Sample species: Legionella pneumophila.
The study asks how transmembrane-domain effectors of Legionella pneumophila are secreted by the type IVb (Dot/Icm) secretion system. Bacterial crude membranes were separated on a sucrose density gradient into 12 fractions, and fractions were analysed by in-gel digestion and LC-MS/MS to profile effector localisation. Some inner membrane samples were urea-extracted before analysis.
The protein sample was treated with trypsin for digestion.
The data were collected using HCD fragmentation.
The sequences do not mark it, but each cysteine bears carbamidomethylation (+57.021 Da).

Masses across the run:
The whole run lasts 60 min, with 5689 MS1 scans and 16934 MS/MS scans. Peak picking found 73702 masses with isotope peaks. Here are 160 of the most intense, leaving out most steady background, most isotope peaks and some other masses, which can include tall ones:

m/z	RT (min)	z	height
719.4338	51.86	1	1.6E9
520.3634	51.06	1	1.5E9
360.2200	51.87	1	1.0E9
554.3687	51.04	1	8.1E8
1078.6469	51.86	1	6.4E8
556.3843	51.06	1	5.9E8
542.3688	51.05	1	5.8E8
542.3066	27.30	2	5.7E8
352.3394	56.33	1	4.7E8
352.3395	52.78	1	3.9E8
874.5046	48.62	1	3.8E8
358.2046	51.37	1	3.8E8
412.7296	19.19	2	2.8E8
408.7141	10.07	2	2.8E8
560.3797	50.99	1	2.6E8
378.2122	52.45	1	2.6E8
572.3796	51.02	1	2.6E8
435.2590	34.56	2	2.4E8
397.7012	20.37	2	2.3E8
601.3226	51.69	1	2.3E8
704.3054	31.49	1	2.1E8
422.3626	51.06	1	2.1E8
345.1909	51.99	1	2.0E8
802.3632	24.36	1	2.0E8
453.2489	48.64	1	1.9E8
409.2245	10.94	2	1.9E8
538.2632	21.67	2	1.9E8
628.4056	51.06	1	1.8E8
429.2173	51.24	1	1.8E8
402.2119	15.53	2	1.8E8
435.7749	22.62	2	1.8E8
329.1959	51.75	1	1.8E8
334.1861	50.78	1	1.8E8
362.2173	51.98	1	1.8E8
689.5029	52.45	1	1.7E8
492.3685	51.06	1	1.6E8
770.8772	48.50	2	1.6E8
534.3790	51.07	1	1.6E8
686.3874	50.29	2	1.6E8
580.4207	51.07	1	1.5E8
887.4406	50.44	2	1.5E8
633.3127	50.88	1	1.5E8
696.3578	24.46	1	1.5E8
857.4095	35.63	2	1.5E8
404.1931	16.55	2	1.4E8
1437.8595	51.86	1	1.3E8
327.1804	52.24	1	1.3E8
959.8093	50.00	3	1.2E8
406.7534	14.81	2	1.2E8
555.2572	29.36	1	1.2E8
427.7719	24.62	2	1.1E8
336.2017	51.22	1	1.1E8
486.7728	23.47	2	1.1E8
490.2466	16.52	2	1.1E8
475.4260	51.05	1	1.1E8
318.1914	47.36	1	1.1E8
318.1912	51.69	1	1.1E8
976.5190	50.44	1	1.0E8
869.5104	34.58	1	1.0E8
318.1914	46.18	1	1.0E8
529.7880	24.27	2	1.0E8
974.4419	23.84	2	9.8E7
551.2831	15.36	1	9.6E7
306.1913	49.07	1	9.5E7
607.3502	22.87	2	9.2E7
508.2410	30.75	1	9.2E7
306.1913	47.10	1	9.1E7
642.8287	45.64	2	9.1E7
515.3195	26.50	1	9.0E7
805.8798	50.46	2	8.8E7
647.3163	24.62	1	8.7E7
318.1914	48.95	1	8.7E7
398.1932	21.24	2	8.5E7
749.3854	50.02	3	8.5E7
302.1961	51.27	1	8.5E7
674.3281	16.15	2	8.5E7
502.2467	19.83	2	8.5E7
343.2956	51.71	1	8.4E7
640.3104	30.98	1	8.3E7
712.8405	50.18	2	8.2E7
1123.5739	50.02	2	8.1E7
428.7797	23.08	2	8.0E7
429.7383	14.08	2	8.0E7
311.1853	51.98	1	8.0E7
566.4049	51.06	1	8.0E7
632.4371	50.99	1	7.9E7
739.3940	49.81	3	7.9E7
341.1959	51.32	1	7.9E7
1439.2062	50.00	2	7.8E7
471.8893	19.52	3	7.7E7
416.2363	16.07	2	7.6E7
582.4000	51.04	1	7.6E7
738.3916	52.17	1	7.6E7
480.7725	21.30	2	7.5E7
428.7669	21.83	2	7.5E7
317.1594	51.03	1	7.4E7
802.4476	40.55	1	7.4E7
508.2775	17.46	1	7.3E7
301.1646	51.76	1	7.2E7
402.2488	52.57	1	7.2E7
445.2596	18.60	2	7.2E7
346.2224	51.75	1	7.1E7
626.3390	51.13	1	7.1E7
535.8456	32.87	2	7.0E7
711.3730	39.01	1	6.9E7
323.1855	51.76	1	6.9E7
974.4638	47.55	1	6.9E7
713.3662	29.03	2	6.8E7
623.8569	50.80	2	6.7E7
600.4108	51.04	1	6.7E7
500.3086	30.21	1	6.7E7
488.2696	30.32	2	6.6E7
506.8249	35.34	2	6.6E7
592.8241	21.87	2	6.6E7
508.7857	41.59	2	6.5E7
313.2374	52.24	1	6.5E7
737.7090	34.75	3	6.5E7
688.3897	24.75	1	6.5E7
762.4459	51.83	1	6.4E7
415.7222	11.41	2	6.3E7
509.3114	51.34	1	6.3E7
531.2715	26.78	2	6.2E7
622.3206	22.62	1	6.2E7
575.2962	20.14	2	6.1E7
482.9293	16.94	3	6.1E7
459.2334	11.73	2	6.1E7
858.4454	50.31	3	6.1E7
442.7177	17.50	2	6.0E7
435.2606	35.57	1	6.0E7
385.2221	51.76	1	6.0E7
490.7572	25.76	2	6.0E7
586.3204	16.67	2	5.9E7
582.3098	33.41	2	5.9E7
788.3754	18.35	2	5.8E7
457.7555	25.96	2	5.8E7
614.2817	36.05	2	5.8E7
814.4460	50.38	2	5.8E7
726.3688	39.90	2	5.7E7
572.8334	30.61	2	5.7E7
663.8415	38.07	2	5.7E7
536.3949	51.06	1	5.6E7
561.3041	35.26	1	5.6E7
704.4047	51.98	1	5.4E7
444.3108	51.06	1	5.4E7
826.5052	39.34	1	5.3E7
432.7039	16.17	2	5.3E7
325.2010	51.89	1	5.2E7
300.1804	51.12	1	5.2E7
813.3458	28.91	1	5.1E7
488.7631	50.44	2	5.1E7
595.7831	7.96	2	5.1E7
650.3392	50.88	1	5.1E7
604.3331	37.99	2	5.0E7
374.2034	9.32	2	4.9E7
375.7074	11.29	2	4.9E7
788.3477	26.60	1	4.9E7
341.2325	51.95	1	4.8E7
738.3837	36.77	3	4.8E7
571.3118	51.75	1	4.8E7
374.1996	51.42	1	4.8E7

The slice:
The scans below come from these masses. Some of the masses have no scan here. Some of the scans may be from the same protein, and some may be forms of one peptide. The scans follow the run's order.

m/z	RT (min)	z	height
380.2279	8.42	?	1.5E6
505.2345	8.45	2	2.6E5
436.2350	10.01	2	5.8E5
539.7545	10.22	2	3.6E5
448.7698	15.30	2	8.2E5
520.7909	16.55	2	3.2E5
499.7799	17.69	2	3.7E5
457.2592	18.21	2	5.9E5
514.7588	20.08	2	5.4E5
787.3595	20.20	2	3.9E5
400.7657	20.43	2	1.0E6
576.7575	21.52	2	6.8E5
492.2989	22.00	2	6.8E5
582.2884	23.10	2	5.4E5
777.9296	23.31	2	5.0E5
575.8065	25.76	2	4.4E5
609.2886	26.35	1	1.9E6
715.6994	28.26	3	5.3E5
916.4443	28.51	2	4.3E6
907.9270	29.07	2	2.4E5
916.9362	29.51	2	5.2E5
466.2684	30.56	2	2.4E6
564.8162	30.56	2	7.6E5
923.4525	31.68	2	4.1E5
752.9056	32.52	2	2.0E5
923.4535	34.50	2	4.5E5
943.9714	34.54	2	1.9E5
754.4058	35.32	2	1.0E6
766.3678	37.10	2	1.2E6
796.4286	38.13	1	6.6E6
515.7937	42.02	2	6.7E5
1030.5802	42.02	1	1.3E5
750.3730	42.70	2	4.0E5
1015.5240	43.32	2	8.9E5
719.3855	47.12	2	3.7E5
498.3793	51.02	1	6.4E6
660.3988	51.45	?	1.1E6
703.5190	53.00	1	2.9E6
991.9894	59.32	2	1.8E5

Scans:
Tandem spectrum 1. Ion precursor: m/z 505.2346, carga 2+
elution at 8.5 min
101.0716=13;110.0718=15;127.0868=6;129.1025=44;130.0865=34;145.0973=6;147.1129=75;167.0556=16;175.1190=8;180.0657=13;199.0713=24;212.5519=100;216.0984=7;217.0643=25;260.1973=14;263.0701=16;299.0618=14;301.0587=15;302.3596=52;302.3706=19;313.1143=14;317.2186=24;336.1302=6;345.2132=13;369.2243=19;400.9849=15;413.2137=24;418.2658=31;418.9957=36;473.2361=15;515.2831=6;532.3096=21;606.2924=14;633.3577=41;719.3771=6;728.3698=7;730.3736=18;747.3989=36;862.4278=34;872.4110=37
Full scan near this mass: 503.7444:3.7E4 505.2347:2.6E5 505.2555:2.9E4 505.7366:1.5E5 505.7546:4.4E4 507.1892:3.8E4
Putative IDs:
1) M[Oxidation]DNTNTGLK [very high]
Fragment matches: 147.1129 (y1); 260.1973 (y2); 317.2186 (y3); 418.2658 (y4); 532.3096 (y5); 633.3577 (y6); 747.3989 (y7); 862.4278 (y8); 263.0701 (b2); 129.1025 (y1-H2O); 130.0865 (y1-NH3); 515.2831 (y5-NH3); 730.3736 (y7-NH3); 199.0713 (b2-CH4SO); 313.1143 (b3-CH4SO); 473.2361 (prec-CH4SO++)

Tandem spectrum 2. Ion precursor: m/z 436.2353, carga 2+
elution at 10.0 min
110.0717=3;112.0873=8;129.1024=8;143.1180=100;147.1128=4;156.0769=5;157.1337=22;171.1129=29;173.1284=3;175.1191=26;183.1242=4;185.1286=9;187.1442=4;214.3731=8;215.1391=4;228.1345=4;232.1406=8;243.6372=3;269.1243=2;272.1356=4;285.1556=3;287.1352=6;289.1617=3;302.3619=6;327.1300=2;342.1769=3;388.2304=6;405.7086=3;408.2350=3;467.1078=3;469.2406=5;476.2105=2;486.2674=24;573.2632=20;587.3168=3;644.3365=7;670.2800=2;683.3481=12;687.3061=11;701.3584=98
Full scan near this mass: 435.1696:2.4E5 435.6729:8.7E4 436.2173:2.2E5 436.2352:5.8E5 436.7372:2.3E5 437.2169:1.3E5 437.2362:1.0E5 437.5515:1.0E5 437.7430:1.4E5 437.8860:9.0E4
Putative IDs:
1) AVGGTPVDR [very high]
Fragment matches: 175.1191 (y1); 486.2674 (y4); 243.6372 (y4++); 587.3168 (y5); 644.3365 (y6); 701.3584 (y7); 171.1129 (b2); 228.1345 (b3); 285.1556 (b4); 272.1356 (y2-H2O); 469.2406 (y4-NH3); 683.3481 (y7-H2O); 342.1769 (y7-H2O++); 143.1180 (a2); 112.0873 (imm. R-NH3)

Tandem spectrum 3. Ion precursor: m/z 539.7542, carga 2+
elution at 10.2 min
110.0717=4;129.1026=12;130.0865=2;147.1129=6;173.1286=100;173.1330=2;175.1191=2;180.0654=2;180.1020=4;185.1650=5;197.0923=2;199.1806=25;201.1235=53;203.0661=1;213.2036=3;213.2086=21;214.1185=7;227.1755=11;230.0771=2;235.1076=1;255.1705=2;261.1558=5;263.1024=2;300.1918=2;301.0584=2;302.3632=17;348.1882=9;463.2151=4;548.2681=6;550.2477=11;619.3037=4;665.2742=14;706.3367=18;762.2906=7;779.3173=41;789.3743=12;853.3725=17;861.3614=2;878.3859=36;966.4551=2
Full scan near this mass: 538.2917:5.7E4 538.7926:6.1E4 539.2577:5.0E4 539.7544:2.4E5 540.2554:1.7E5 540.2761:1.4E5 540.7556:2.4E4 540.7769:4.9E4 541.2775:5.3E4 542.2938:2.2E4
Putative IDs:
1) SLVNDSDSNK [very high]
Fragment matches: 147.1129 (y1); 261.1558 (y2); 348.1882 (y3); 463.2151 (y4); 550.2477 (y5); 665.2742 (y6); 779.3173 (y7); 878.3859 (y8); 201.1235 (b2); 300.1918 (b3); 129.1026 (y1-H2O); 130.0865 (y1-NH3); 762.2906 (y7-NH3); 861.3614 (y8-NH3); 173.1286 (a2); 203.0661 (DS internal); 214.1185 (VN internal); 230.0771 (ND internal)

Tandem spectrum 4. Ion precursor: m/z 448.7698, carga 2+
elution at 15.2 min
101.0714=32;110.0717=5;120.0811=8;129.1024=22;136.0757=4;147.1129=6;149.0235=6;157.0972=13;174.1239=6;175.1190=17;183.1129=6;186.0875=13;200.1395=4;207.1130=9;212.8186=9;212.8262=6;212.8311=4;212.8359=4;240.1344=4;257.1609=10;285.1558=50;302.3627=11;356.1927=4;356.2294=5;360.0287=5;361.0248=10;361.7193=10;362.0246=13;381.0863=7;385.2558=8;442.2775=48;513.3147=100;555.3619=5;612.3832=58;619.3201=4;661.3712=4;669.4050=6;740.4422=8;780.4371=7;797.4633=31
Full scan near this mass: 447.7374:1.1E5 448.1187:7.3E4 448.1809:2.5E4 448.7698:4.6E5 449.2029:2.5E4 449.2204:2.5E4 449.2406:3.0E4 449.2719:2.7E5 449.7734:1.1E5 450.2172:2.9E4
Putative IDs:
1) VGQVAGPIR [very high]
Fragment matches: 175.1190 (y1); 385.2558 (y3); 442.2775 (y4); 513.3147 (y5); 257.1609 (y5++); 612.3832 (y6); 740.4422 (y7); 797.4633 (y8); 157.0972 (b2); 285.1558 (b3); 780.4371 (y8-NH3); 129.1024 (a2); 186.0875 (GQ internal); 356.1927 (GQVA internal); 101.0714 (imm. Q)

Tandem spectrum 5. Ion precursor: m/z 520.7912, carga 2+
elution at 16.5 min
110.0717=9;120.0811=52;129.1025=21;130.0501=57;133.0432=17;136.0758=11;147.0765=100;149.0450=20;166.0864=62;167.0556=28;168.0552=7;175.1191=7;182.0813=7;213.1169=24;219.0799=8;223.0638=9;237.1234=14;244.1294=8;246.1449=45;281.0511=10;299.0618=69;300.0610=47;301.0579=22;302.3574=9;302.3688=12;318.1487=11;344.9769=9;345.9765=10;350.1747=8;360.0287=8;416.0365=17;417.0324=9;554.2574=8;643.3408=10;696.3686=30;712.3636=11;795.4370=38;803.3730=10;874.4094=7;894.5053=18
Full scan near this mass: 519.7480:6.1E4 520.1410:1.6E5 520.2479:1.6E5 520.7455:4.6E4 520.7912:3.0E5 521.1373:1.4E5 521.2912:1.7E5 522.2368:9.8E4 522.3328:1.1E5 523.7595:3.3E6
Putative IDs:
1) KIDGPNAVVQ [moderate]
Fragment matches: 147.0765 (y1); 246.1449 (y2); 696.3686 (b7); 795.4370 (b8); 894.5053 (b9); 130.0501 (y1-NH3)

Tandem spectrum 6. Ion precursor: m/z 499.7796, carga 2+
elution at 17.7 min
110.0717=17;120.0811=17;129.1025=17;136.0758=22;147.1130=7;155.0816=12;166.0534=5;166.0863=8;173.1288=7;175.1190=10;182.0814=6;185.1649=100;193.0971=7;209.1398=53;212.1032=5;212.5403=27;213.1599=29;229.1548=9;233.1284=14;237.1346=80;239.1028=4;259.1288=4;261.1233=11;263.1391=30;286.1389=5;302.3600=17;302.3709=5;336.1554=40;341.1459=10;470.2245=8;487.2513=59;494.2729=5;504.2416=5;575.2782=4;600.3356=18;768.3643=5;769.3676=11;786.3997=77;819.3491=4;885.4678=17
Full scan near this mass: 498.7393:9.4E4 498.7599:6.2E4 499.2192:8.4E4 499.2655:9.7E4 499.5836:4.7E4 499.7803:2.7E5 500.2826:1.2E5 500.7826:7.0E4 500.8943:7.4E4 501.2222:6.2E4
Putative IDs:
1) IVGELPNEK [very high]
Fragment matches: 147.1130 (y1); 487.2513 (y4); 600.3356 (y5); 786.3997 (y7); 885.4678 (y8); 213.1599 (b2); 129.1025 (y1-H2O); 259.1288 (y2-NH3); 470.2245 (y4-NH3); 769.3676 (y7-NH3); 185.1649 (a2); 212.1032 (PN internal); 286.1389 (VGE internal); 341.1459 (PNE internal)

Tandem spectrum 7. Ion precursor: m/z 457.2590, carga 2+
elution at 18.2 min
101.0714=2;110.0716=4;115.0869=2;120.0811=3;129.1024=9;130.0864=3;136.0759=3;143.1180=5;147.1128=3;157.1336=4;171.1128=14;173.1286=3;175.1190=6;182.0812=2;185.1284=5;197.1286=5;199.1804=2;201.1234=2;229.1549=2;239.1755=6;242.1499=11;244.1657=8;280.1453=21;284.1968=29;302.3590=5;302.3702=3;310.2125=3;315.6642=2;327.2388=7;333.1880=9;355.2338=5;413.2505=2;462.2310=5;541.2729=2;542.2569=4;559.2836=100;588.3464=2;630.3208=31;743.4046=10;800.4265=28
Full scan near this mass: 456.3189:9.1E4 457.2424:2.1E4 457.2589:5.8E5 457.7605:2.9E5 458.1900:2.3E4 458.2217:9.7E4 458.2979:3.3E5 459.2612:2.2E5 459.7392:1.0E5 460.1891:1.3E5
Putative IDs:
1) LGLAPEGTR [very high]
Fragment matches: 175.1190 (y1); 333.1880 (y3); 462.2310 (y4); 559.2836 (y5); 280.1453 (y5++); 630.3208 (y6); 315.6642 (y6++); 743.4046 (y7); 800.4265 (y8); 171.1128 (b2); 284.1968 (b3); 355.2338 (b4); 541.2729 (y5-H2O); 542.2569 (y5-NH3); 143.1180 (a2); 327.2388 (a4); 157.1336 (LA-CO internal); 185.1284 (LA internal); 242.1499 (GLA internal)

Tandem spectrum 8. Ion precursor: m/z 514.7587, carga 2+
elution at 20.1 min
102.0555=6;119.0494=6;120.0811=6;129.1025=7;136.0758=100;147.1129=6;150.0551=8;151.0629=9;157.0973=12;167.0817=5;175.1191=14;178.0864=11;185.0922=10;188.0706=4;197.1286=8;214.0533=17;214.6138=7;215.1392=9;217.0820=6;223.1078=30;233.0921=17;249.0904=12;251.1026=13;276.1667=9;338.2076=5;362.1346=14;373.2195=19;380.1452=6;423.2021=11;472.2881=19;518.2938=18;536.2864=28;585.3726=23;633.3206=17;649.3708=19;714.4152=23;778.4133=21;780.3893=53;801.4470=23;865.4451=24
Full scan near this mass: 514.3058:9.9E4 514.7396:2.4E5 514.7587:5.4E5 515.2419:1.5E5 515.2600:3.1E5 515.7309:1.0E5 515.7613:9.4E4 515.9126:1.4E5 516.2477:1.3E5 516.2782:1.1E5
Putative IDs:
1) YSEILM[Oxidation]TR [very high]
Fragment matches: 175.1191 (y1); 276.1667 (y2); 423.2021 (y3); 536.2864 (y4); 649.3708 (y5); 778.4133 (y6); 865.4451 (y7); 251.1026 (b2); 380.1452 (b3); 472.2881 (y4-CH4SO); 585.3726 (y5-CH4SO); 714.4152 (y6-CH4SO); 801.4470 (y7-CH4SO); 233.0921 (b2-H2O); 362.1346 (b3-H2O); 223.1078 (a2); 217.0820 (SE internal); 249.0904 (M[Oxidation]T internal); 102.0555 (imm. E); 136.0758 (imm. Y)

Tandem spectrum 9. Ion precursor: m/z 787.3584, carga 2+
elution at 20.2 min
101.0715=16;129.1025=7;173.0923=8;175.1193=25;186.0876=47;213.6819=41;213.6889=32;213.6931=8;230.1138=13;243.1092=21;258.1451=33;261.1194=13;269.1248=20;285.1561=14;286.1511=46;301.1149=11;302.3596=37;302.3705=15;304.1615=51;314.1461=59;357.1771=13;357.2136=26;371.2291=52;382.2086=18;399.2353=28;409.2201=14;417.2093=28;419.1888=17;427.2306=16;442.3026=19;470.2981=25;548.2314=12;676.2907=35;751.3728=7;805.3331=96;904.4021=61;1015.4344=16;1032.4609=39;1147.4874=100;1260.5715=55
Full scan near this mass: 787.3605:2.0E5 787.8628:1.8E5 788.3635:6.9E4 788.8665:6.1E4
Putative IDs:
1) GAGGALDQVEQEDER [very high]
Fragment matches: 175.1193 (y1); 304.1615 (y2); 419.1888 (y3); 548.2314 (y4); 676.2907 (y5); 805.3331 (y6); 904.4021 (y7); 1032.4609 (y8); 1147.4874 (y9); 1260.5715 (y10); 186.0876 (b3); 243.1092 (b4); 314.1461 (b5); 427.2306 (b6); 286.1511 (y2-H2O); 1015.4344 (y8-NH3); 409.2201 (b6-H2O); 751.3728 (b9-H2O); 101.0715 (a2); 399.2353 (a6); 357.1771 (LDQ internal)

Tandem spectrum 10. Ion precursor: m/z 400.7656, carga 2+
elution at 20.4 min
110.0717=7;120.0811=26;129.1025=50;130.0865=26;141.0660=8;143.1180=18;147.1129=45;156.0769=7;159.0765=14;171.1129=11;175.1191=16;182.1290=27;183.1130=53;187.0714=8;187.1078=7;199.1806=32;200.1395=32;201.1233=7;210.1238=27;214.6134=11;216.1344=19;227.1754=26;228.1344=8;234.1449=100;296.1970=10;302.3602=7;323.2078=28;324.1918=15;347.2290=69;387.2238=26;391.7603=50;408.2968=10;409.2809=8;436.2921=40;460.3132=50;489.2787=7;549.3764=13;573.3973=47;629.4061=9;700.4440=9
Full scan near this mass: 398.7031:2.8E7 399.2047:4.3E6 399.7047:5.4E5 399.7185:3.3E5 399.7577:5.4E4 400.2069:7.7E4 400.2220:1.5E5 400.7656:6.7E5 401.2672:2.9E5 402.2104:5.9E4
Putative IDs:
1) QVIIISK [very high]
Fragment matches: 147.1129 (y1); 234.1449 (y2); 347.2290 (y3); 460.3132 (y4); 573.3973 (y5); 228.1344 (b2); 129.1025 (y1-H2O); 130.0865 (y1-NH3); 216.1344 (y2-H2O); 210.1238 (b2-H2O); 323.2078 (b3-H2O); 324.1918 (b3-NH3); 436.2921 (b4-H2O); 549.3764 (b5-H2O); 200.1395 (a2); 391.7603 (prec-H2O++); 183.1130 (IS-H2O internal); 199.1806 (II-CO internal); 201.1233 (IS internal); 227.1754 (II internal)

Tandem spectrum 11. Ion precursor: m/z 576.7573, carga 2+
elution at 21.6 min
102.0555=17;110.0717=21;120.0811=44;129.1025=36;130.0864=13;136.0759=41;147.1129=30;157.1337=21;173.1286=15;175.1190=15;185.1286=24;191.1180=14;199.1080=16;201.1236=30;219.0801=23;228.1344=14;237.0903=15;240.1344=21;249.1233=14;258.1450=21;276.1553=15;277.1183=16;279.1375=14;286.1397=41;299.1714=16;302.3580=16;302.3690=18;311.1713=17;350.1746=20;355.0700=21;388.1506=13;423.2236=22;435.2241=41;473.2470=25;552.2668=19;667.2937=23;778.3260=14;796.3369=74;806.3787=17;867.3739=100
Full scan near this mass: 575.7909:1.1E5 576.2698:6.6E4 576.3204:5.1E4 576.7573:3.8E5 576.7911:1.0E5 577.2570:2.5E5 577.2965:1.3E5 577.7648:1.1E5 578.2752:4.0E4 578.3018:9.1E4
Putative IDs:
1) GDLAEDEFEK [very high]
Fragment matches: 147.1129 (y1); 276.1553 (y2); 423.2236 (y3); 552.2668 (y4); 667.2937 (y5); 796.3369 (y6); 867.3739 (y7); 286.1397 (b3); 129.1025 (y1-H2O); 130.0864 (y1-NH3); 778.3260 (y6-H2O); 258.1450 (a3); 157.1337 (LA-CO internal); 185.1286 (LA internal); 249.1233 (EF-CO internal); 277.1183 (EF internal); 102.0555 (imm. E); 120.0811 (imm. F)

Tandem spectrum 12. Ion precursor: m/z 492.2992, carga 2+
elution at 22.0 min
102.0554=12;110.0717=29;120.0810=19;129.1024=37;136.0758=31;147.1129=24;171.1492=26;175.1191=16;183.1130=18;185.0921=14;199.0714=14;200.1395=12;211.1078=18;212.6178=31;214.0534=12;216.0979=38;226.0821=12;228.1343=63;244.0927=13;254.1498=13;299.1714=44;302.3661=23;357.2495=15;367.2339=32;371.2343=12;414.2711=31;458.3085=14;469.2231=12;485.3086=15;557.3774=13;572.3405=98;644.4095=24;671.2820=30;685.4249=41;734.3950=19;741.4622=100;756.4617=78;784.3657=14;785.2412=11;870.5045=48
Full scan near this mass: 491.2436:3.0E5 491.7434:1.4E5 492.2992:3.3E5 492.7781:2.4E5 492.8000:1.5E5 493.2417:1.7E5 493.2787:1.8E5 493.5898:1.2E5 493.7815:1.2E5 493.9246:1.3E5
Putative IDs:
1) INAISAGPIK [very high]
Fragment matches: 147.1129 (y1); 357.2495 (y3); 414.2711 (y4); 485.3086 (y5); 572.3405 (y6); 685.4249 (y7); 756.4617 (y8); 870.5045 (y9); 228.1343 (b2); 299.1714 (b3); 129.1024 (y1-H2O); 211.1078 (b2-NH3); 200.1395 (a2); 216.0979 (SAG internal)

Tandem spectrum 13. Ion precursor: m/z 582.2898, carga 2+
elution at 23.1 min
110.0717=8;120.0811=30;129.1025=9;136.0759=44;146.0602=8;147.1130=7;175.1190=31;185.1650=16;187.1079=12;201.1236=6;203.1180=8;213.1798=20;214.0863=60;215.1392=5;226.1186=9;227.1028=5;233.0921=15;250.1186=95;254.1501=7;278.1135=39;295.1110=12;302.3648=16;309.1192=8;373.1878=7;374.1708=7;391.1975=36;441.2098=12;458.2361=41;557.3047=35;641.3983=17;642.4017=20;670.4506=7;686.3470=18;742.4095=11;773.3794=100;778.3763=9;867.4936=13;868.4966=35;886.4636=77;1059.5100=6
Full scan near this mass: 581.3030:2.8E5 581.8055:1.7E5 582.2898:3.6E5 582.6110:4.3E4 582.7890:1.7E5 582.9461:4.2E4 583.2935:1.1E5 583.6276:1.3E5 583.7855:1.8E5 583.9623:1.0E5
Putative IDs:
1) NYLSEVPADR [very high]
Fragment matches: 175.1190 (y1); 458.2361 (y4); 557.3047 (y5); 686.3470 (y6); 773.3794 (y7); 886.4636 (y8); 278.1135 (b2); 391.1975 (b3); 441.2098 (y4-NH3); 373.1878 (b3-H2O); 374.1708 (b3-NH3); 250.1186 (a2); 201.1236 (LS internal); 136.0759 (imm. Y)

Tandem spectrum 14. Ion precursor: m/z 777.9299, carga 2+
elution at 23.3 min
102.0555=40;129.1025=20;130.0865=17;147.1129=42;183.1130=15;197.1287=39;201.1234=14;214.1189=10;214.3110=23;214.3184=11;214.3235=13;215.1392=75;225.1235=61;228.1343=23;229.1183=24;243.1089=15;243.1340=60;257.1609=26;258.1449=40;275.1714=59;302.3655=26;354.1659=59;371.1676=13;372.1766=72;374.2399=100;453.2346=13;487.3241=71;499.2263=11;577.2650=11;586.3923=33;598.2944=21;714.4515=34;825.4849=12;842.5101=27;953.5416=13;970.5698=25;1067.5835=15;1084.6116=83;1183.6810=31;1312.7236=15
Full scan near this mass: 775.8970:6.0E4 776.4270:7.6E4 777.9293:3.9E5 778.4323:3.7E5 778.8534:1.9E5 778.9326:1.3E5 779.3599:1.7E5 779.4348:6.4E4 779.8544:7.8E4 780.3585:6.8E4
Putative IDs:
1) ELEVNQQQVIVQK [very high]
Fragment matches: 147.1129 (y1); 275.1714 (y2); 374.2399 (y3); 487.3241 (y4); 586.3923 (y5); 714.4515 (y6); 842.5101 (y7); 970.5698 (y8); 1084.6116 (y9); 1183.6810 (y10); 1312.7236 (y11); 243.1340 (b2); 372.1766 (b3); 129.1025 (y1-H2O); 130.0865 (y1-NH3); 257.1609 (y2-H2O); 258.1449 (y2-NH3); 825.4849 (y7-NH3); 953.5416 (y8-NH3); 1067.5835 (y9-NH3); 225.1235 (b2-H2O); 354.1659 (b3-H2O); 453.2346 (b4-H2O); 102.0555 (a1); 215.1392 (a2); 201.1234 (EV-CO internal); 214.1189 (VN internal); 228.1343 (QV internal); 229.1183 (EV internal); 243.1089 (NQ internal); 371.1676 (NQQ internal); 499.2263 (NQQQ internal)

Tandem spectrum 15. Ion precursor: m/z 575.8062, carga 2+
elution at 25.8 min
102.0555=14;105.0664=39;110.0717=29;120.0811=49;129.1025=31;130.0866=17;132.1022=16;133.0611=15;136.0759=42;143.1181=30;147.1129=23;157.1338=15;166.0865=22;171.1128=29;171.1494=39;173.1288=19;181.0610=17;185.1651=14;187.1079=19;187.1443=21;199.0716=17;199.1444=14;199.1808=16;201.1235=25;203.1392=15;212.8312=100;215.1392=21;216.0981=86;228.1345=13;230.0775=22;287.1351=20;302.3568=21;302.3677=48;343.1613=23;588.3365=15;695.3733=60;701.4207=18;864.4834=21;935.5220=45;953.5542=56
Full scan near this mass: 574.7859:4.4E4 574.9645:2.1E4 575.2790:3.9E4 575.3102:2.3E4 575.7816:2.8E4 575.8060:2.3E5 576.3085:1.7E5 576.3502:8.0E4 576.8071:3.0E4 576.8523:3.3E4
Putative IDs:
1) SQAYINIVDK [high]
Fragment matches: 147.1129 (y1); 588.3365 (y5); 701.4207 (y6); 864.4834 (y7); 935.5220 (y8); 216.0981 (b2); 287.1351 (b3); 129.1025 (y1-H2O); 130.0866 (y1-NH3); 199.0716 (b2-NH3); 136.0759 (imm. Y)

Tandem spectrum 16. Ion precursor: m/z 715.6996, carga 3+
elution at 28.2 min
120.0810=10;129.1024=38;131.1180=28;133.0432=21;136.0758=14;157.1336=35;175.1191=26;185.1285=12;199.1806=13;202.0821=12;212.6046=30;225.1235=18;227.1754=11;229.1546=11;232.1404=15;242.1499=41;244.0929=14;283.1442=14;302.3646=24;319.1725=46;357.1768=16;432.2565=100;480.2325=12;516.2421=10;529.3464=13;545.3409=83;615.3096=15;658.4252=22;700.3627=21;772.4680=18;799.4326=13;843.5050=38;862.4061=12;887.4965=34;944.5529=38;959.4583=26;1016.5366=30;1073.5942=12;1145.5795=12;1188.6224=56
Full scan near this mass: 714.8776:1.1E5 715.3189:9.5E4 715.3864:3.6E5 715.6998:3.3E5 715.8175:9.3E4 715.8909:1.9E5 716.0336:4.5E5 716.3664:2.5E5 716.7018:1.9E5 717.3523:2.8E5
Putative IDs:
1) AIKN[Deamidated]GTNVSNEEDNLILSGR [moderate]
2) AIKNGTN[Deamidated]VSNEEDNLILSGR [very low]
Fragment matches (top candidate): 175.1191 (y1); 232.1404 (y2); 319.1725 (y3); 432.2565 (y4); 545.3409 (y5); 658.4252 (y6); 772.4680 (y7); 887.4965 (y8); 1016.5366 (y9); 1145.5795 (y10); 185.1285 (b2); 700.3627 (b7); 799.4326 (b8); 157.1336 (a2); 199.1806 (LI-CO internal); 202.0821 (SN internal); 227.1754 (LI internal); 244.0929 (NE internal)

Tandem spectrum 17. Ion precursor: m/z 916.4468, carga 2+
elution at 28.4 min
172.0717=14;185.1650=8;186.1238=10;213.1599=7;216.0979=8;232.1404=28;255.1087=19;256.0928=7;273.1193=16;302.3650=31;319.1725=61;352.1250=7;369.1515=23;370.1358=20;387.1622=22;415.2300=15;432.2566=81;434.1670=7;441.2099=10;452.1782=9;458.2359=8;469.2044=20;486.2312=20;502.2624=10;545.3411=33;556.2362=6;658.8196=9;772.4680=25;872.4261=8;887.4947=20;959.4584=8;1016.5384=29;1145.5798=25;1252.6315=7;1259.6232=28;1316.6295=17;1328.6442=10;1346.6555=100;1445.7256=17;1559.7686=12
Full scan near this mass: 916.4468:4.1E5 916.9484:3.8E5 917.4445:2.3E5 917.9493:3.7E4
Putative IDs:
1) NGTNVSNEEDNLILSGR [very high]
Fragment matches: 232.1404 (y2); 319.1725 (y3); 432.2566 (y4); 545.3411 (y5); 772.4680 (y7); 887.4947 (y8); 1016.5384 (y9); 1145.5798 (y10); 1259.6232 (y11); 1346.6555 (y12); 1445.7256 (y13); 1559.7686 (y14); 172.0717 (b2); 273.1193 (b3); 387.1622 (b4); 486.2312 (b5); 415.2300 (y4-NH3); 1328.6442 (y12-H2O); 255.1087 (b3-H2O); 256.0928 (b3-NH3); 369.1515 (b4-H2O); 370.1358 (b4-NH3); 469.2044 (b5-NH3); 556.2362 (b6-NH3); 458.2359 (a5); 216.0979 (TN internal)

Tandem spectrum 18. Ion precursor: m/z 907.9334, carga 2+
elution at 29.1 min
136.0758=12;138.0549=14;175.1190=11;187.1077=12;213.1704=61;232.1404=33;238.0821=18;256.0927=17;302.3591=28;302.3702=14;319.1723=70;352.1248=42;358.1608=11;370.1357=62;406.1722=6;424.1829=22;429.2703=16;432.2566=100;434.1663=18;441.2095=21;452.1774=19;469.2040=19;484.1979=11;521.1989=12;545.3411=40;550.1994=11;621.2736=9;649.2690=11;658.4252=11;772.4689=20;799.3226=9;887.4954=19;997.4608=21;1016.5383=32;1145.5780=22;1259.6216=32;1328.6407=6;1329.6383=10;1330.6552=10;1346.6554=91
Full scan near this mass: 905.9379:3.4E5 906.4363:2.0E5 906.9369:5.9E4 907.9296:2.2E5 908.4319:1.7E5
Compared with scan 17, this peptide measures about 17.03 Da lighter. Recurring here: that scan's y4, y5, y7, y8, y9, y10, y11 and y12. Shifted by that mass: scan 17's b3 to 256.0927, b4 to 370.1357, b5 to 469.2040.
Putative IDs:
1) N[Ammonia-loss]GTNVSNEEDNLILSGR [moderate]
Fragment matches: 175.1190 (y1); 232.1404 (y2); 319.1723 (y3); 432.2566 (y4); 545.3411 (y5); 658.4252 (y6); 772.4689 (y7); 887.4954 (y8); 1016.5383 (y9); 1145.5780 (y10); 1259.6216 (y11); 1346.6554 (y12); 256.0927 (b3); 370.1357 (b4); 469.2040 (b5); 799.3226 (b8); 1328.6407 (y12-H2O); 1329.6383 (y12-NH3); 238.0821 (b3-H2O); 352.1248 (b4-H2O); 452.1774 (b5-NH3); 441.2095 (a5); 187.1077 (VS internal)

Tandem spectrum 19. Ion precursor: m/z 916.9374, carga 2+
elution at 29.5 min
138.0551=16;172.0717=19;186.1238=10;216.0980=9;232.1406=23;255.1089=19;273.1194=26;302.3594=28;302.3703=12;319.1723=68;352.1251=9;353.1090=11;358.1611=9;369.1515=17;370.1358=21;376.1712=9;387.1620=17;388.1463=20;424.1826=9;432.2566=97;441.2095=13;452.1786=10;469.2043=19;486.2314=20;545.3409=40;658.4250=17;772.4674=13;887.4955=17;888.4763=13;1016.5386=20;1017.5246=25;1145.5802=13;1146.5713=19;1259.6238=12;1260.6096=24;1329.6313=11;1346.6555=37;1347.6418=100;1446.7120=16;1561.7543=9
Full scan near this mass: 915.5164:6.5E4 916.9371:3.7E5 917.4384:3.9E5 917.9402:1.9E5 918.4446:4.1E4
Compared with scan 17, the neutral mass is about 0.98 Da heavier. Recurring here: that scan's y2, y3, y4, y5, y7, y8, y9 and y10. Shifted by that mass: that scan's y11 to 1260.6096, y12 to 1347.6418, y13 to 1446.7120.
Putative IDs:
1) NGTNVSN[Deamidated]EEDNLILSGR [high]
Fragment matches: 232.1406 (y2); 319.1723 (y3); 432.2566 (y4); 545.3409 (y5); 658.4250 (y6); 772.4674 (y7); 887.4955 (y8); 1016.5386 (y9); 1145.5802 (y10); 1260.6096 (y11); 1347.6418 (y12); 1446.7120 (y13); 172.0717 (b2); 273.1194 (b3); 387.1620 (b4); 486.2314 (b5); 1329.6313 (y12-H2O); 255.1089 (b3-H2O); 369.1515 (b4-H2O); 370.1358 (b4-NH3); 469.2043 (b5-NH3); 216.0980 (TN internal)

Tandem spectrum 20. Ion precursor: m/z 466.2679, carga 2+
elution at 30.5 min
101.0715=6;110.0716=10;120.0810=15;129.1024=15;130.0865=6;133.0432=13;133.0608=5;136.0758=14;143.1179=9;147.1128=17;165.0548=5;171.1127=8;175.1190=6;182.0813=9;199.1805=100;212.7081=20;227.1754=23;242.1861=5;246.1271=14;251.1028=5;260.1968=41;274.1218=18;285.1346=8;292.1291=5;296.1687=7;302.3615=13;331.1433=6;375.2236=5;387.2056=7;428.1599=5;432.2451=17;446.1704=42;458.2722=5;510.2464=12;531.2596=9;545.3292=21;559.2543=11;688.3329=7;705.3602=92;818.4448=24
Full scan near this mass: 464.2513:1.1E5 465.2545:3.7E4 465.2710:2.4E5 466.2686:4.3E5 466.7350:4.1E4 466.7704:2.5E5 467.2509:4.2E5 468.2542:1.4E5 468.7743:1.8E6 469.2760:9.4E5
Putative IDs:
1) IICLGDIK [very high]
Fragment matches: 147.1128 (y1); 260.1968 (y2); 375.2236 (y3); 432.2451 (y4); 545.3292 (y5); 705.3602 (y6); 818.4448 (y7); 227.1754 (b2); 387.2056 (b3); 129.1024 (y1-H2O); 130.0865 (y1-NH3); 242.1861 (y2-H2O); 688.3329 (y6-NH3); 199.1805 (a2); 143.1179 (LG-CO internal); 171.1127 (LG internal); 246.1271 (IC-CO internal); 274.1218 (IC internal); 331.1433 (CLG internal); 446.1704 (CLGD internal); 133.0432 (imm. C(cam))

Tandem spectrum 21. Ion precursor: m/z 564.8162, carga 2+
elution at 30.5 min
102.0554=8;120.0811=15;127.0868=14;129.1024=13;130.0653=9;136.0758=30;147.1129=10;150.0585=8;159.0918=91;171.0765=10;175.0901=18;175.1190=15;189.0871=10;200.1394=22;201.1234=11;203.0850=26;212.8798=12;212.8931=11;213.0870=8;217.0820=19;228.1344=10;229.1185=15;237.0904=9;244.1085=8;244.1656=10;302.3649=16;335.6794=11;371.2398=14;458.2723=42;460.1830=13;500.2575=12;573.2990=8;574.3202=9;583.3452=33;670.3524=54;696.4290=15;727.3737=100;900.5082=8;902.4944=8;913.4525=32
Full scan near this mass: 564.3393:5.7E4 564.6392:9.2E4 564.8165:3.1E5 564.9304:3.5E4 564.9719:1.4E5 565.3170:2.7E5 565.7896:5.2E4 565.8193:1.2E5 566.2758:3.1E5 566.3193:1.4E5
Putative IDs:
1) LDVNLALDQK [high]
Fragment matches: 147.1129 (y1); 574.3202 (y5); 900.5082 (y8); 229.1185 (b2); 129.1024 (y1-H2O); 201.1234 (a2)

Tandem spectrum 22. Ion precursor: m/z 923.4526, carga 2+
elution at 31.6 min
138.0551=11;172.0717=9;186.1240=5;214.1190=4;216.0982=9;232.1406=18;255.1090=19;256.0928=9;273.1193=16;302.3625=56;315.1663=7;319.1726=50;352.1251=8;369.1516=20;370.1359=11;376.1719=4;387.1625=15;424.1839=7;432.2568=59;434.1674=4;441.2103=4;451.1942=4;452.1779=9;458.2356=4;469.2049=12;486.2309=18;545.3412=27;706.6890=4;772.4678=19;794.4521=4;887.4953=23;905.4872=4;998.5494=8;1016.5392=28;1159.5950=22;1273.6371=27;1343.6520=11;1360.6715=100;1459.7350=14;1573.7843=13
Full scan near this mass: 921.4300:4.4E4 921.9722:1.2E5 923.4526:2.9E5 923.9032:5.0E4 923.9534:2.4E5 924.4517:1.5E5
Against scan 17, the neutral mass is about 14.01 Da heavier. The peaks in common include scan 17's b5, y2, y3, y4, y5, y7, y8 and y9. Shifted by that mass: scan 17's y10 to 1159.5950, y11 to 1273.6371, y12 to 1360.6715, y13 to 1459.7350, y14 to 1573.7843.
Putative IDs:
1) NGTNVSNE[Methyl]EDNLILSGR [high]
Fragment matches: 232.1406 (y2); 319.1726 (y3); 432.2568 (y4); 545.3412 (y5); 772.4678 (y7); 887.4953 (y8); 1016.5392 (y9); 1159.5950 (y10); 1273.6371 (y11); 1360.6715 (y12); 1459.7350 (y13); 1573.7843 (y14); 172.0717 (b2); 273.1193 (b3); 387.1625 (b4); 486.2309 (b5); 1343.6520 (y12-NH3); 255.1090 (b3-H2O); 256.0928 (b3-NH3); 369.1516 (b4-H2O); 370.1359 (b4-NH3); 469.2049 (b5-NH3); 458.2356 (a5); 186.1240 (NV-CO internal); 214.1190 (NV internal); 216.0982 (TN internal); 315.1663 (TNV internal)

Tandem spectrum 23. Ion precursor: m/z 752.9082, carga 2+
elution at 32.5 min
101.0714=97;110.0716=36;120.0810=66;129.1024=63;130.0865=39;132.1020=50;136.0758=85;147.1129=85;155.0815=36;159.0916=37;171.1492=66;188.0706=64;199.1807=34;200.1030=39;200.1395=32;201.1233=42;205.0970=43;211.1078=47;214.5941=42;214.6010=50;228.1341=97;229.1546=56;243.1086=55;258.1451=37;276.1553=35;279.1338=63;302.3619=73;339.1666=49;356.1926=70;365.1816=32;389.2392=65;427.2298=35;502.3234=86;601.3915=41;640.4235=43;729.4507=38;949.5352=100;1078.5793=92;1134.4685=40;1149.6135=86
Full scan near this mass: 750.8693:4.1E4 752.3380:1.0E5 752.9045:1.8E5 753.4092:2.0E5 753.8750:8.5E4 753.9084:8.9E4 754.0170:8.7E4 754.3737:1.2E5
Putative IDs:
1) LNQAEGYQVLLEK [very high]
Fragment matches: 147.1129 (y1); 276.1553 (y2); 389.2392 (y3); 502.3234 (y4); 601.3915 (y5); 729.4507 (y6); 949.5352 (y8); 1078.5793 (y9); 1149.6135 (y10); 228.1341 (b2); 356.1926 (b3); 427.2298 (b4); 129.1024 (y1-H2O); 130.0865 (y1-NH3); 258.1451 (y2-H2O); 211.1078 (b2-NH3); 339.1666 (b3-NH3); 200.1395 (a2); 200.1030 (QA internal); 243.1086 (NQ internal); 101.0714 (imm. Q); 136.0758 (imm. Y)

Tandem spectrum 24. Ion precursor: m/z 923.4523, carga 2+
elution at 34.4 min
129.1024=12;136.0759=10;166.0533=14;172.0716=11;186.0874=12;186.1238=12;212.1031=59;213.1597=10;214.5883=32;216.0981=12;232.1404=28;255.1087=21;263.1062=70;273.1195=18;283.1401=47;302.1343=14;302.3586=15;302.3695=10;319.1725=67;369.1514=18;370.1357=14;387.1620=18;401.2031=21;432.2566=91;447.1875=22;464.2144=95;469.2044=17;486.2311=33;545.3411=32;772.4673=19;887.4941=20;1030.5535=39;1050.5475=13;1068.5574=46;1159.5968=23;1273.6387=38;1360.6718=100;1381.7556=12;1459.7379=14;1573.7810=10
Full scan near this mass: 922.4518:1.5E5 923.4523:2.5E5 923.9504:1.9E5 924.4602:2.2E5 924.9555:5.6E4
Same precursor as scan 22, but 3 min later. A modification may sit on another residue here, which would move the fragments between the two sites. Shared peaks include scan 22's y5, y7, y8, y10, y11, y12, y13 and y14.
Putative IDs:
1) NGTNVSNEE[Methyl]DNLILSGR [high]
Fragment matches: 232.1404 (y2); 319.1725 (y3); 432.2566 (y4); 545.3411 (y5); 772.4673 (y7); 887.4941 (y8); 1030.5535 (y9); 1159.5968 (y10); 1273.6387 (y11); 1360.6718 (y12); 1459.7379 (y13); 1573.7810 (y14); 172.0716 (b2); 273.1195 (b3); 387.1620 (b4); 486.2311 (b5); 255.1087 (b3-H2O); 369.1514 (b4-H2O); 370.1357 (b4-NH3); 469.2044 (b5-NH3); 216.0981 (TN internal)

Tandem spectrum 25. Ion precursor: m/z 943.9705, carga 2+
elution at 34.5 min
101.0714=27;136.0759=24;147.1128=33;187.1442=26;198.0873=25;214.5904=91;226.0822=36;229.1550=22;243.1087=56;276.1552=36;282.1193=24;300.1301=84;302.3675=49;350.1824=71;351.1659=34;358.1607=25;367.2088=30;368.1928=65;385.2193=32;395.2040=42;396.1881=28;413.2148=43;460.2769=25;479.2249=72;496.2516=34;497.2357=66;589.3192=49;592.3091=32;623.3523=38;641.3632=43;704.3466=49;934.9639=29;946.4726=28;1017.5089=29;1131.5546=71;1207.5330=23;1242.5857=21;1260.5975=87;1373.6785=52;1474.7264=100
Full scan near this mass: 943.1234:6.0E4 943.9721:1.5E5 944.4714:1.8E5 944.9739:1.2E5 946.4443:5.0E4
Putative IDs:
1) QNGITIENAEIDEAIEK [very high]
Fragment matches: 147.1128 (y1); 276.1552 (y2); 460.2769 (y4); 589.3192 (y5); 704.3466 (y6); 946.4726 (y8); 1017.5089 (y9); 1131.5546 (y10); 1260.5975 (y11); 1373.6785 (y12); 1474.7264 (y13); 243.1087 (b2); 300.1301 (b3); 413.2148 (b4); 1242.5857 (y11-H2O); 226.0822 (b2-NH3); 282.1193 (b3-H2O); 395.2040 (b4-H2O); 396.1881 (b4-NH3); 496.2516 (b5-H2O); 497.2357 (b5-NH3); 101.0714 (a1); 385.2193 (a4); 934.9639 (prec-H2O++); 358.1607 (EID internal)

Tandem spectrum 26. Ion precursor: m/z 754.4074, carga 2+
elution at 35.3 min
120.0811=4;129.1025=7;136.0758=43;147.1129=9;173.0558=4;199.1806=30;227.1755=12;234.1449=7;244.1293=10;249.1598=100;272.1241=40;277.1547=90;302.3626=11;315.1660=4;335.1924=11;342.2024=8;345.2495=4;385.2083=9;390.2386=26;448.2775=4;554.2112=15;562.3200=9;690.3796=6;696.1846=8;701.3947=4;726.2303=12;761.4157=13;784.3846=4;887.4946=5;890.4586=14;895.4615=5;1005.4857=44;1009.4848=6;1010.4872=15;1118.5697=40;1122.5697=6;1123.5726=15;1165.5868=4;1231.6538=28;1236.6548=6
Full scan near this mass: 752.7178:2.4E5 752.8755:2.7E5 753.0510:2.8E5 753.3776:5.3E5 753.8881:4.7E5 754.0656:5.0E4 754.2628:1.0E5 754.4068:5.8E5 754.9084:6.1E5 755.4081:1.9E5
Putative IDs:
1) YIIIDEAQNLTSK [very high]
Fragment matches: 147.1129 (y1); 234.1449 (y2); 335.1924 (y3); 448.2775 (y4); 562.3200 (y5); 690.3796 (y6); 761.4157 (y7); 890.4586 (y8); 1005.4857 (y9); 1118.5697 (y10); 1231.6538 (y11); 277.1547 (b2); 390.2386 (b3); 129.1025 (y1-H2O); 249.1598 (a2); 199.1806 (II-CO internal); 227.1755 (II internal); 342.2024 (IID internal); 136.0758 (imm. Y)
Probably mixed in: DGVILDNGDYVVVK, 2+, precursor 753.40. Ions: 173.0558 (b2); 272.1241 (b3); 345.2495 (y3); 385.2083 (b4); 784.3846 (b8)

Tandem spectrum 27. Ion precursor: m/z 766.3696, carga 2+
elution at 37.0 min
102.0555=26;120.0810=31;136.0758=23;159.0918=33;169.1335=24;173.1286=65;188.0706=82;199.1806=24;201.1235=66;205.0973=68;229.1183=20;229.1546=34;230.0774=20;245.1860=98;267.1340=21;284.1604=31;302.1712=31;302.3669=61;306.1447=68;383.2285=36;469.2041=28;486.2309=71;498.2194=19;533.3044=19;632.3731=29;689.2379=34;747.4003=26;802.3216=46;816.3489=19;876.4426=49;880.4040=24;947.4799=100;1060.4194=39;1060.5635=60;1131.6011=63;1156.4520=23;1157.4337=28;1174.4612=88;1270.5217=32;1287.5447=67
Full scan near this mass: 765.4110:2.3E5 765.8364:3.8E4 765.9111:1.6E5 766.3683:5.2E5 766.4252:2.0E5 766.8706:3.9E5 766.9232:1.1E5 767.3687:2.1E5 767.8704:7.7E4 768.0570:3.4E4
Putative IDs:
1) NGTNVSNEEDNLIL [high]
Fragment matches: 245.1860 (y2); 486.2309 (b5); 816.3489 (b8); 1060.4194 (b10); 1174.4612 (b11); 1287.5447 (b12); 469.2041 (b5-NH3); 1156.4520 (b11-H2O); 1157.4337 (b11-NH3); 1270.5217 (b12-NH3); 102.0555 (imm. E)

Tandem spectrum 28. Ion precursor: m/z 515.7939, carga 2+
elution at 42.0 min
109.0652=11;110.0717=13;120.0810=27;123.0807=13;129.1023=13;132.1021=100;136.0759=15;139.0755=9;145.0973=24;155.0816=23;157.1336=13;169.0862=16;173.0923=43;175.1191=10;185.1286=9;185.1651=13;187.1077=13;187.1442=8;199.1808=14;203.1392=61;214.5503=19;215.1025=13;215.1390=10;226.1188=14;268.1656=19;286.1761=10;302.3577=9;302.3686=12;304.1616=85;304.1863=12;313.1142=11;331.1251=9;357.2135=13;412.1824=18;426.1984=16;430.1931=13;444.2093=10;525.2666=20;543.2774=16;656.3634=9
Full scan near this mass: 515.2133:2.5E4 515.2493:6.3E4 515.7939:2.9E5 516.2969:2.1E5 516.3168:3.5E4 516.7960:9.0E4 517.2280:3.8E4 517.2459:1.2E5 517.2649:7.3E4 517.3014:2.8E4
Putative IDs:
1) VDNTILATAL [very high]
Fragment matches: 132.1021 (y1); 203.1392 (y2); 304.1863 (y3); 215.1025 (b2); 430.1931 (b4); 543.2774 (b5); 656.3634 (b6); 185.1286 (y2-H2O); 286.1761 (y3-H2O); 357.2135 (y4-H2O); 412.1824 (b4-H2O); 525.2666 (b5-H2O); 187.1077 (a2); 313.1142 (DNT-H2O internal); 331.1251 (DNT internal); 444.2093 (DNTI internal)

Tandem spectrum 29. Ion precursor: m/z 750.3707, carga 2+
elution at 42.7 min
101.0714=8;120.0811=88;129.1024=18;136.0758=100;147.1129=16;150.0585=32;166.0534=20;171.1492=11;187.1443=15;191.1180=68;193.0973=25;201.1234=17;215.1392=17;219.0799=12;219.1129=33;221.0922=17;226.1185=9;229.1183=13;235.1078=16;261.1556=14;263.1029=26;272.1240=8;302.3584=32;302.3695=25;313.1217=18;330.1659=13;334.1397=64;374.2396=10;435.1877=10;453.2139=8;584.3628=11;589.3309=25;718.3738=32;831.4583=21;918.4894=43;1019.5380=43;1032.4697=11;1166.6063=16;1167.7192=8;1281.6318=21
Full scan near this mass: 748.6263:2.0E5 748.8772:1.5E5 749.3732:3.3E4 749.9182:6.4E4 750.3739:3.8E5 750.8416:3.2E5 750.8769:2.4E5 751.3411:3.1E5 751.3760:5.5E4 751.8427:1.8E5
Putative IDs:
1) AFDFTSIESQLNK [very high]
Fragment matches: 147.1129 (y1); 261.1556 (y2); 374.2396 (y3); 589.3309 (y5); 718.3738 (y6); 831.4583 (y7); 918.4894 (y8); 1019.5380 (y9); 1166.6063 (y10); 1281.6318 (y11); 219.1129 (b2); 334.1397 (b3); 129.1024 (y1-H2O); 191.1180 (a2); 201.1234 (SI internal); 235.1078 (FD-CO internal); 263.1029 (FD internal); 330.1659 (SIE internal); 101.0714 (imm. Q); 120.0811 (imm. F)

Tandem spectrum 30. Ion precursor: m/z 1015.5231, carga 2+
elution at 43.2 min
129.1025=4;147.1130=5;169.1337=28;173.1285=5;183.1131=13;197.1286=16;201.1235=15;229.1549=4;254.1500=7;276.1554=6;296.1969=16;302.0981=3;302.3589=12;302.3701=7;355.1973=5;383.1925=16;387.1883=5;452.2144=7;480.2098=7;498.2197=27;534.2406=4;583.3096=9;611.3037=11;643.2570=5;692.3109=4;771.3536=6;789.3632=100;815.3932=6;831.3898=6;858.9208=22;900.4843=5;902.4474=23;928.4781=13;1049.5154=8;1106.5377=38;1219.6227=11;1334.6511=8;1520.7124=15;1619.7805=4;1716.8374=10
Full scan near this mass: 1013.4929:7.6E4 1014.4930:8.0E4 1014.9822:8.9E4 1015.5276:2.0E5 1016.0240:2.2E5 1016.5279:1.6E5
Putative IDs:
1) VTIPVGEDIGFLPGTEEEK [very high]
Fragment matches: 147.1130 (y1); 276.1554 (y2); 534.2406 (y4); 692.3109 (y6); 789.3632 (y7); 902.4474 (y8); 1049.5154 (y9); 1106.5377 (y10); 1219.6227 (y11); 1334.6511 (y12); 1520.7124 (y14); 1619.7805 (y15); 1716.8374 (y16); 858.9208 (y16++); 201.1235 (b2); 129.1025 (y1-H2O); 387.1883 (y3-H2O); 771.3536 (y7-H2O); 183.1131 (b2-H2O); 296.1969 (b3-H2O); 173.1285 (a2); 169.1337 (PV-CO internal); 197.1286 (PV internal); 254.1500 (PVG internal); 302.0981 (GED internal); 383.1925 (PVGE internal); 498.2197 (PVGED internal); 611.3037 (PVGEDI internal); 643.2570 (PGTEEE internal)

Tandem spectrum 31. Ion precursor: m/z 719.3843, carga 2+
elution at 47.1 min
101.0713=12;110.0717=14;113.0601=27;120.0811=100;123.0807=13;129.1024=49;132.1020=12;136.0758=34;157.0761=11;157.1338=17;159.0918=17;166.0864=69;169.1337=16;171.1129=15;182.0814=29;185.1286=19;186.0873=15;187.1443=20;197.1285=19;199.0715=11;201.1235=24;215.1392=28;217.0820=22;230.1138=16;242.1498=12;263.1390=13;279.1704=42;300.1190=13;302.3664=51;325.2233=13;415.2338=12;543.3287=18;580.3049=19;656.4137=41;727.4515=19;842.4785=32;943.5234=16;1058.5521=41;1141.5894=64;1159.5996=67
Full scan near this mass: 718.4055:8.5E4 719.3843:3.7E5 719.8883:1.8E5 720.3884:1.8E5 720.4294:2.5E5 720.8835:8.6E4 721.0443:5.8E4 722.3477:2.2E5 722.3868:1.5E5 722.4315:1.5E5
Putative IDs:
1) KPVFAIADTDTLF [very high]
Fragment matches: 166.0864 (y1); 279.1704 (y2); 325.2233 (b3); 543.3287 (b5); 656.4137 (b6); 727.4515 (b7); 842.4785 (b8); 943.5234 (b9); 1058.5521 (b10); 1159.5996 (b11); 580.3049 (b11++); 1141.5894 (b11-H2O); 157.1338 (AI-CO internal); 169.1337 (PV-CO internal); 185.1286 (AI internal); 187.1443 (TL-CO internal); 197.1285 (PV internal); 199.0715 (DT-H2O internal); 215.1392 (TL internal); 217.0820 (DT internal); 415.2338 (PVFA internal); 120.0811 (imm. F)

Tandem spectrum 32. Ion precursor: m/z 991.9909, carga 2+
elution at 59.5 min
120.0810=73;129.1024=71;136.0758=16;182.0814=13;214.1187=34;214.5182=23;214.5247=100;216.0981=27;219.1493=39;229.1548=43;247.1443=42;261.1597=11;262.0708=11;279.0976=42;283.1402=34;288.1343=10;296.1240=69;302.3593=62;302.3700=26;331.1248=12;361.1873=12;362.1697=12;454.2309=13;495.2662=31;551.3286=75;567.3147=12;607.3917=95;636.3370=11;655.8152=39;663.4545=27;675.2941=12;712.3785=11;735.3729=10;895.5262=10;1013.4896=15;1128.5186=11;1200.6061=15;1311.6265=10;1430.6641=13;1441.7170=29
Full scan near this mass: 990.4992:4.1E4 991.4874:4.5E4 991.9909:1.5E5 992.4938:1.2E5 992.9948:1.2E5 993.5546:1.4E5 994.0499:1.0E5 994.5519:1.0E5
Putative IDs: not identified

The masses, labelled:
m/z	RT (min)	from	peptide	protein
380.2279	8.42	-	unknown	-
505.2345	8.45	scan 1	M[Oxidation]DNTNTGLK	PhoH family protein (A0A130YAS7)
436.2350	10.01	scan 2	AVGGTPVDR	Acyltransferase (A0AAN5PI43)
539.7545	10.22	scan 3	SLVNDSDSNK	Type IV secretion protein IcmL (A0AAN5T1P1)
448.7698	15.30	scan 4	VGQVAGPIR	surA
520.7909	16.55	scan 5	KIDGPNAVVQ (uncertain)	PhoH family protein (A0A130YAS7), if the peptide is right
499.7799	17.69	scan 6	IVGELPNEK	Acyltransferase (A0AAN5PI43)
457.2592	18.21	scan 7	LGLAPEGTR	Acyltransferase (A0AAN5PI43)
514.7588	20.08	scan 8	YSEILM[Oxidation]TR	PhoH family protein (A0A130YAS7)
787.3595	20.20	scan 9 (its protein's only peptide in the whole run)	GAGGALDQVEQEDER	Rieske 2Fe-2S domain-containing protein (A0AAN5T225) (rests on one peptide)
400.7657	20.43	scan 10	QVIIISK	PhoH family protein (A0A130YAS7)
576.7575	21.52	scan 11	GDLAEDEFEK	acpP
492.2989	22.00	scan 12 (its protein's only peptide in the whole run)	INAISAGPIK	fabI (rests on one peptide)
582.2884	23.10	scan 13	NYLSEVPADR	acpP
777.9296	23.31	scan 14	ELEVNQQQVIVQK	HlyD family secretion protein (A0A129DT60)
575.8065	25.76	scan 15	SQAYINIVDK	surA
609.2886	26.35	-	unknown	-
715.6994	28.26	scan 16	AIKN[Deamidated]GTNVSNEEDNLILSGR (site uncertain)	hflK
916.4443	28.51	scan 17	NGTNVSNEEDNLILSGR	hflK
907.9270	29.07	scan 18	N[Ammonia-loss]GTNVSNEEDNLILSGR (uncertain)	hflK, if the peptide is right
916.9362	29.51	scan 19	NGTNVSN[Deamidated]EEDNLILSGR	hflK
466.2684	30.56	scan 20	IICLGDIK	PhoH family protein (A0A130YAS7)
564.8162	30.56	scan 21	LDVNLALDQK	Type IV secretion protein IcmL (A0AAN5T1P1)
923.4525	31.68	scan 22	NGTNVSNE[Methyl]EDNLILSGR	hflK
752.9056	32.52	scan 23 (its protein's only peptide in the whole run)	LNQAEGYQVLLEK	Cupin (A0A2S6EYE1) (rests on one peptide)
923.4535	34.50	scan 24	NGTNVSNEE[Methyl]DNLILSGR	hflK
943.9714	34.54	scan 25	QNGITIENAEIDEAIEK	surA
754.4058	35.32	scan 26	YIIIDEAQNLTSK	PhoH family protein (A0A130YAS7)
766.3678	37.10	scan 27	NGTNVSNEEDNLIL	hflK
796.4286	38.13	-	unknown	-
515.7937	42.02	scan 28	VDNTILATAL	PhoH family protein (A0A130YAS7)
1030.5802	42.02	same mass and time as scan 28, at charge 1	VDNTILATAL	PhoH family protein (A0A130YAS7)
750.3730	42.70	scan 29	AFDFTSIESQLNK	Type IV secretion protein IcmL (A0AAN5T1P1)
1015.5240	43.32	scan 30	VTIPVGEDIGFLPGTEEEK	PhoH family protein (A0A130YAS7)
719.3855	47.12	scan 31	KPVFAIADTDTLF	HlyD family secretion protein (A0A129DT60)
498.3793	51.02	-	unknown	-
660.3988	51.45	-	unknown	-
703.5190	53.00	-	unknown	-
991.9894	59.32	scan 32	unknown	-

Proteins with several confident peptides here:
- Scans 1, 8, 10, 20, 26, 28 and 30: 7 peptides of PhoH family protein (JBJ86_04090, A0A130YAS7). These scans cover residues 1-9, 117-126, 137-143, 306-332, 386-398 and 413-420 of its 468 residues. Scan 5 may belong here too.
- Scans 2, 6 and 7: 3 peptides of Acyltransferase (JBJ86_10860, A0AAN5PI43). These scans cover residues 16-24, 72-80 and 102-110 of its 187 residues.
- Scans 3, 21 and 29: 3 peptides of Type IV secretion protein IcmL (JBJ86_10460, A0AAN5T1P1). These scans cover residues 290-299, 408-417 and 505-517 of its 620 residues.
- Scans 4, 15 and 25: 3 peptides of Chaperone SurA (surA, Q5ZYR3). These scans cover residues 85-101, 251-259 and 417-426 of its 429 residues.
- Scans 11 and 13: 2 peptides of Acyl carrier protein (acpP, A0A378KCA2). These scans cover residues 68-77 and 91-100 of its 137 residues.
- Scans 14 and 31: 2 peptides of HlyD family secretion protein (yibH_2, A0A129DT60). These scans cover residues 161-173 and 218-230 of its 330 residues.
- Scans 16, 17, 19, 22, 24 and 27: 3 peptides of Protein HflK (hflK, Q5ZY88). These scans cover residues 349-368 of its 380 residues. Scan 18 may belong here too.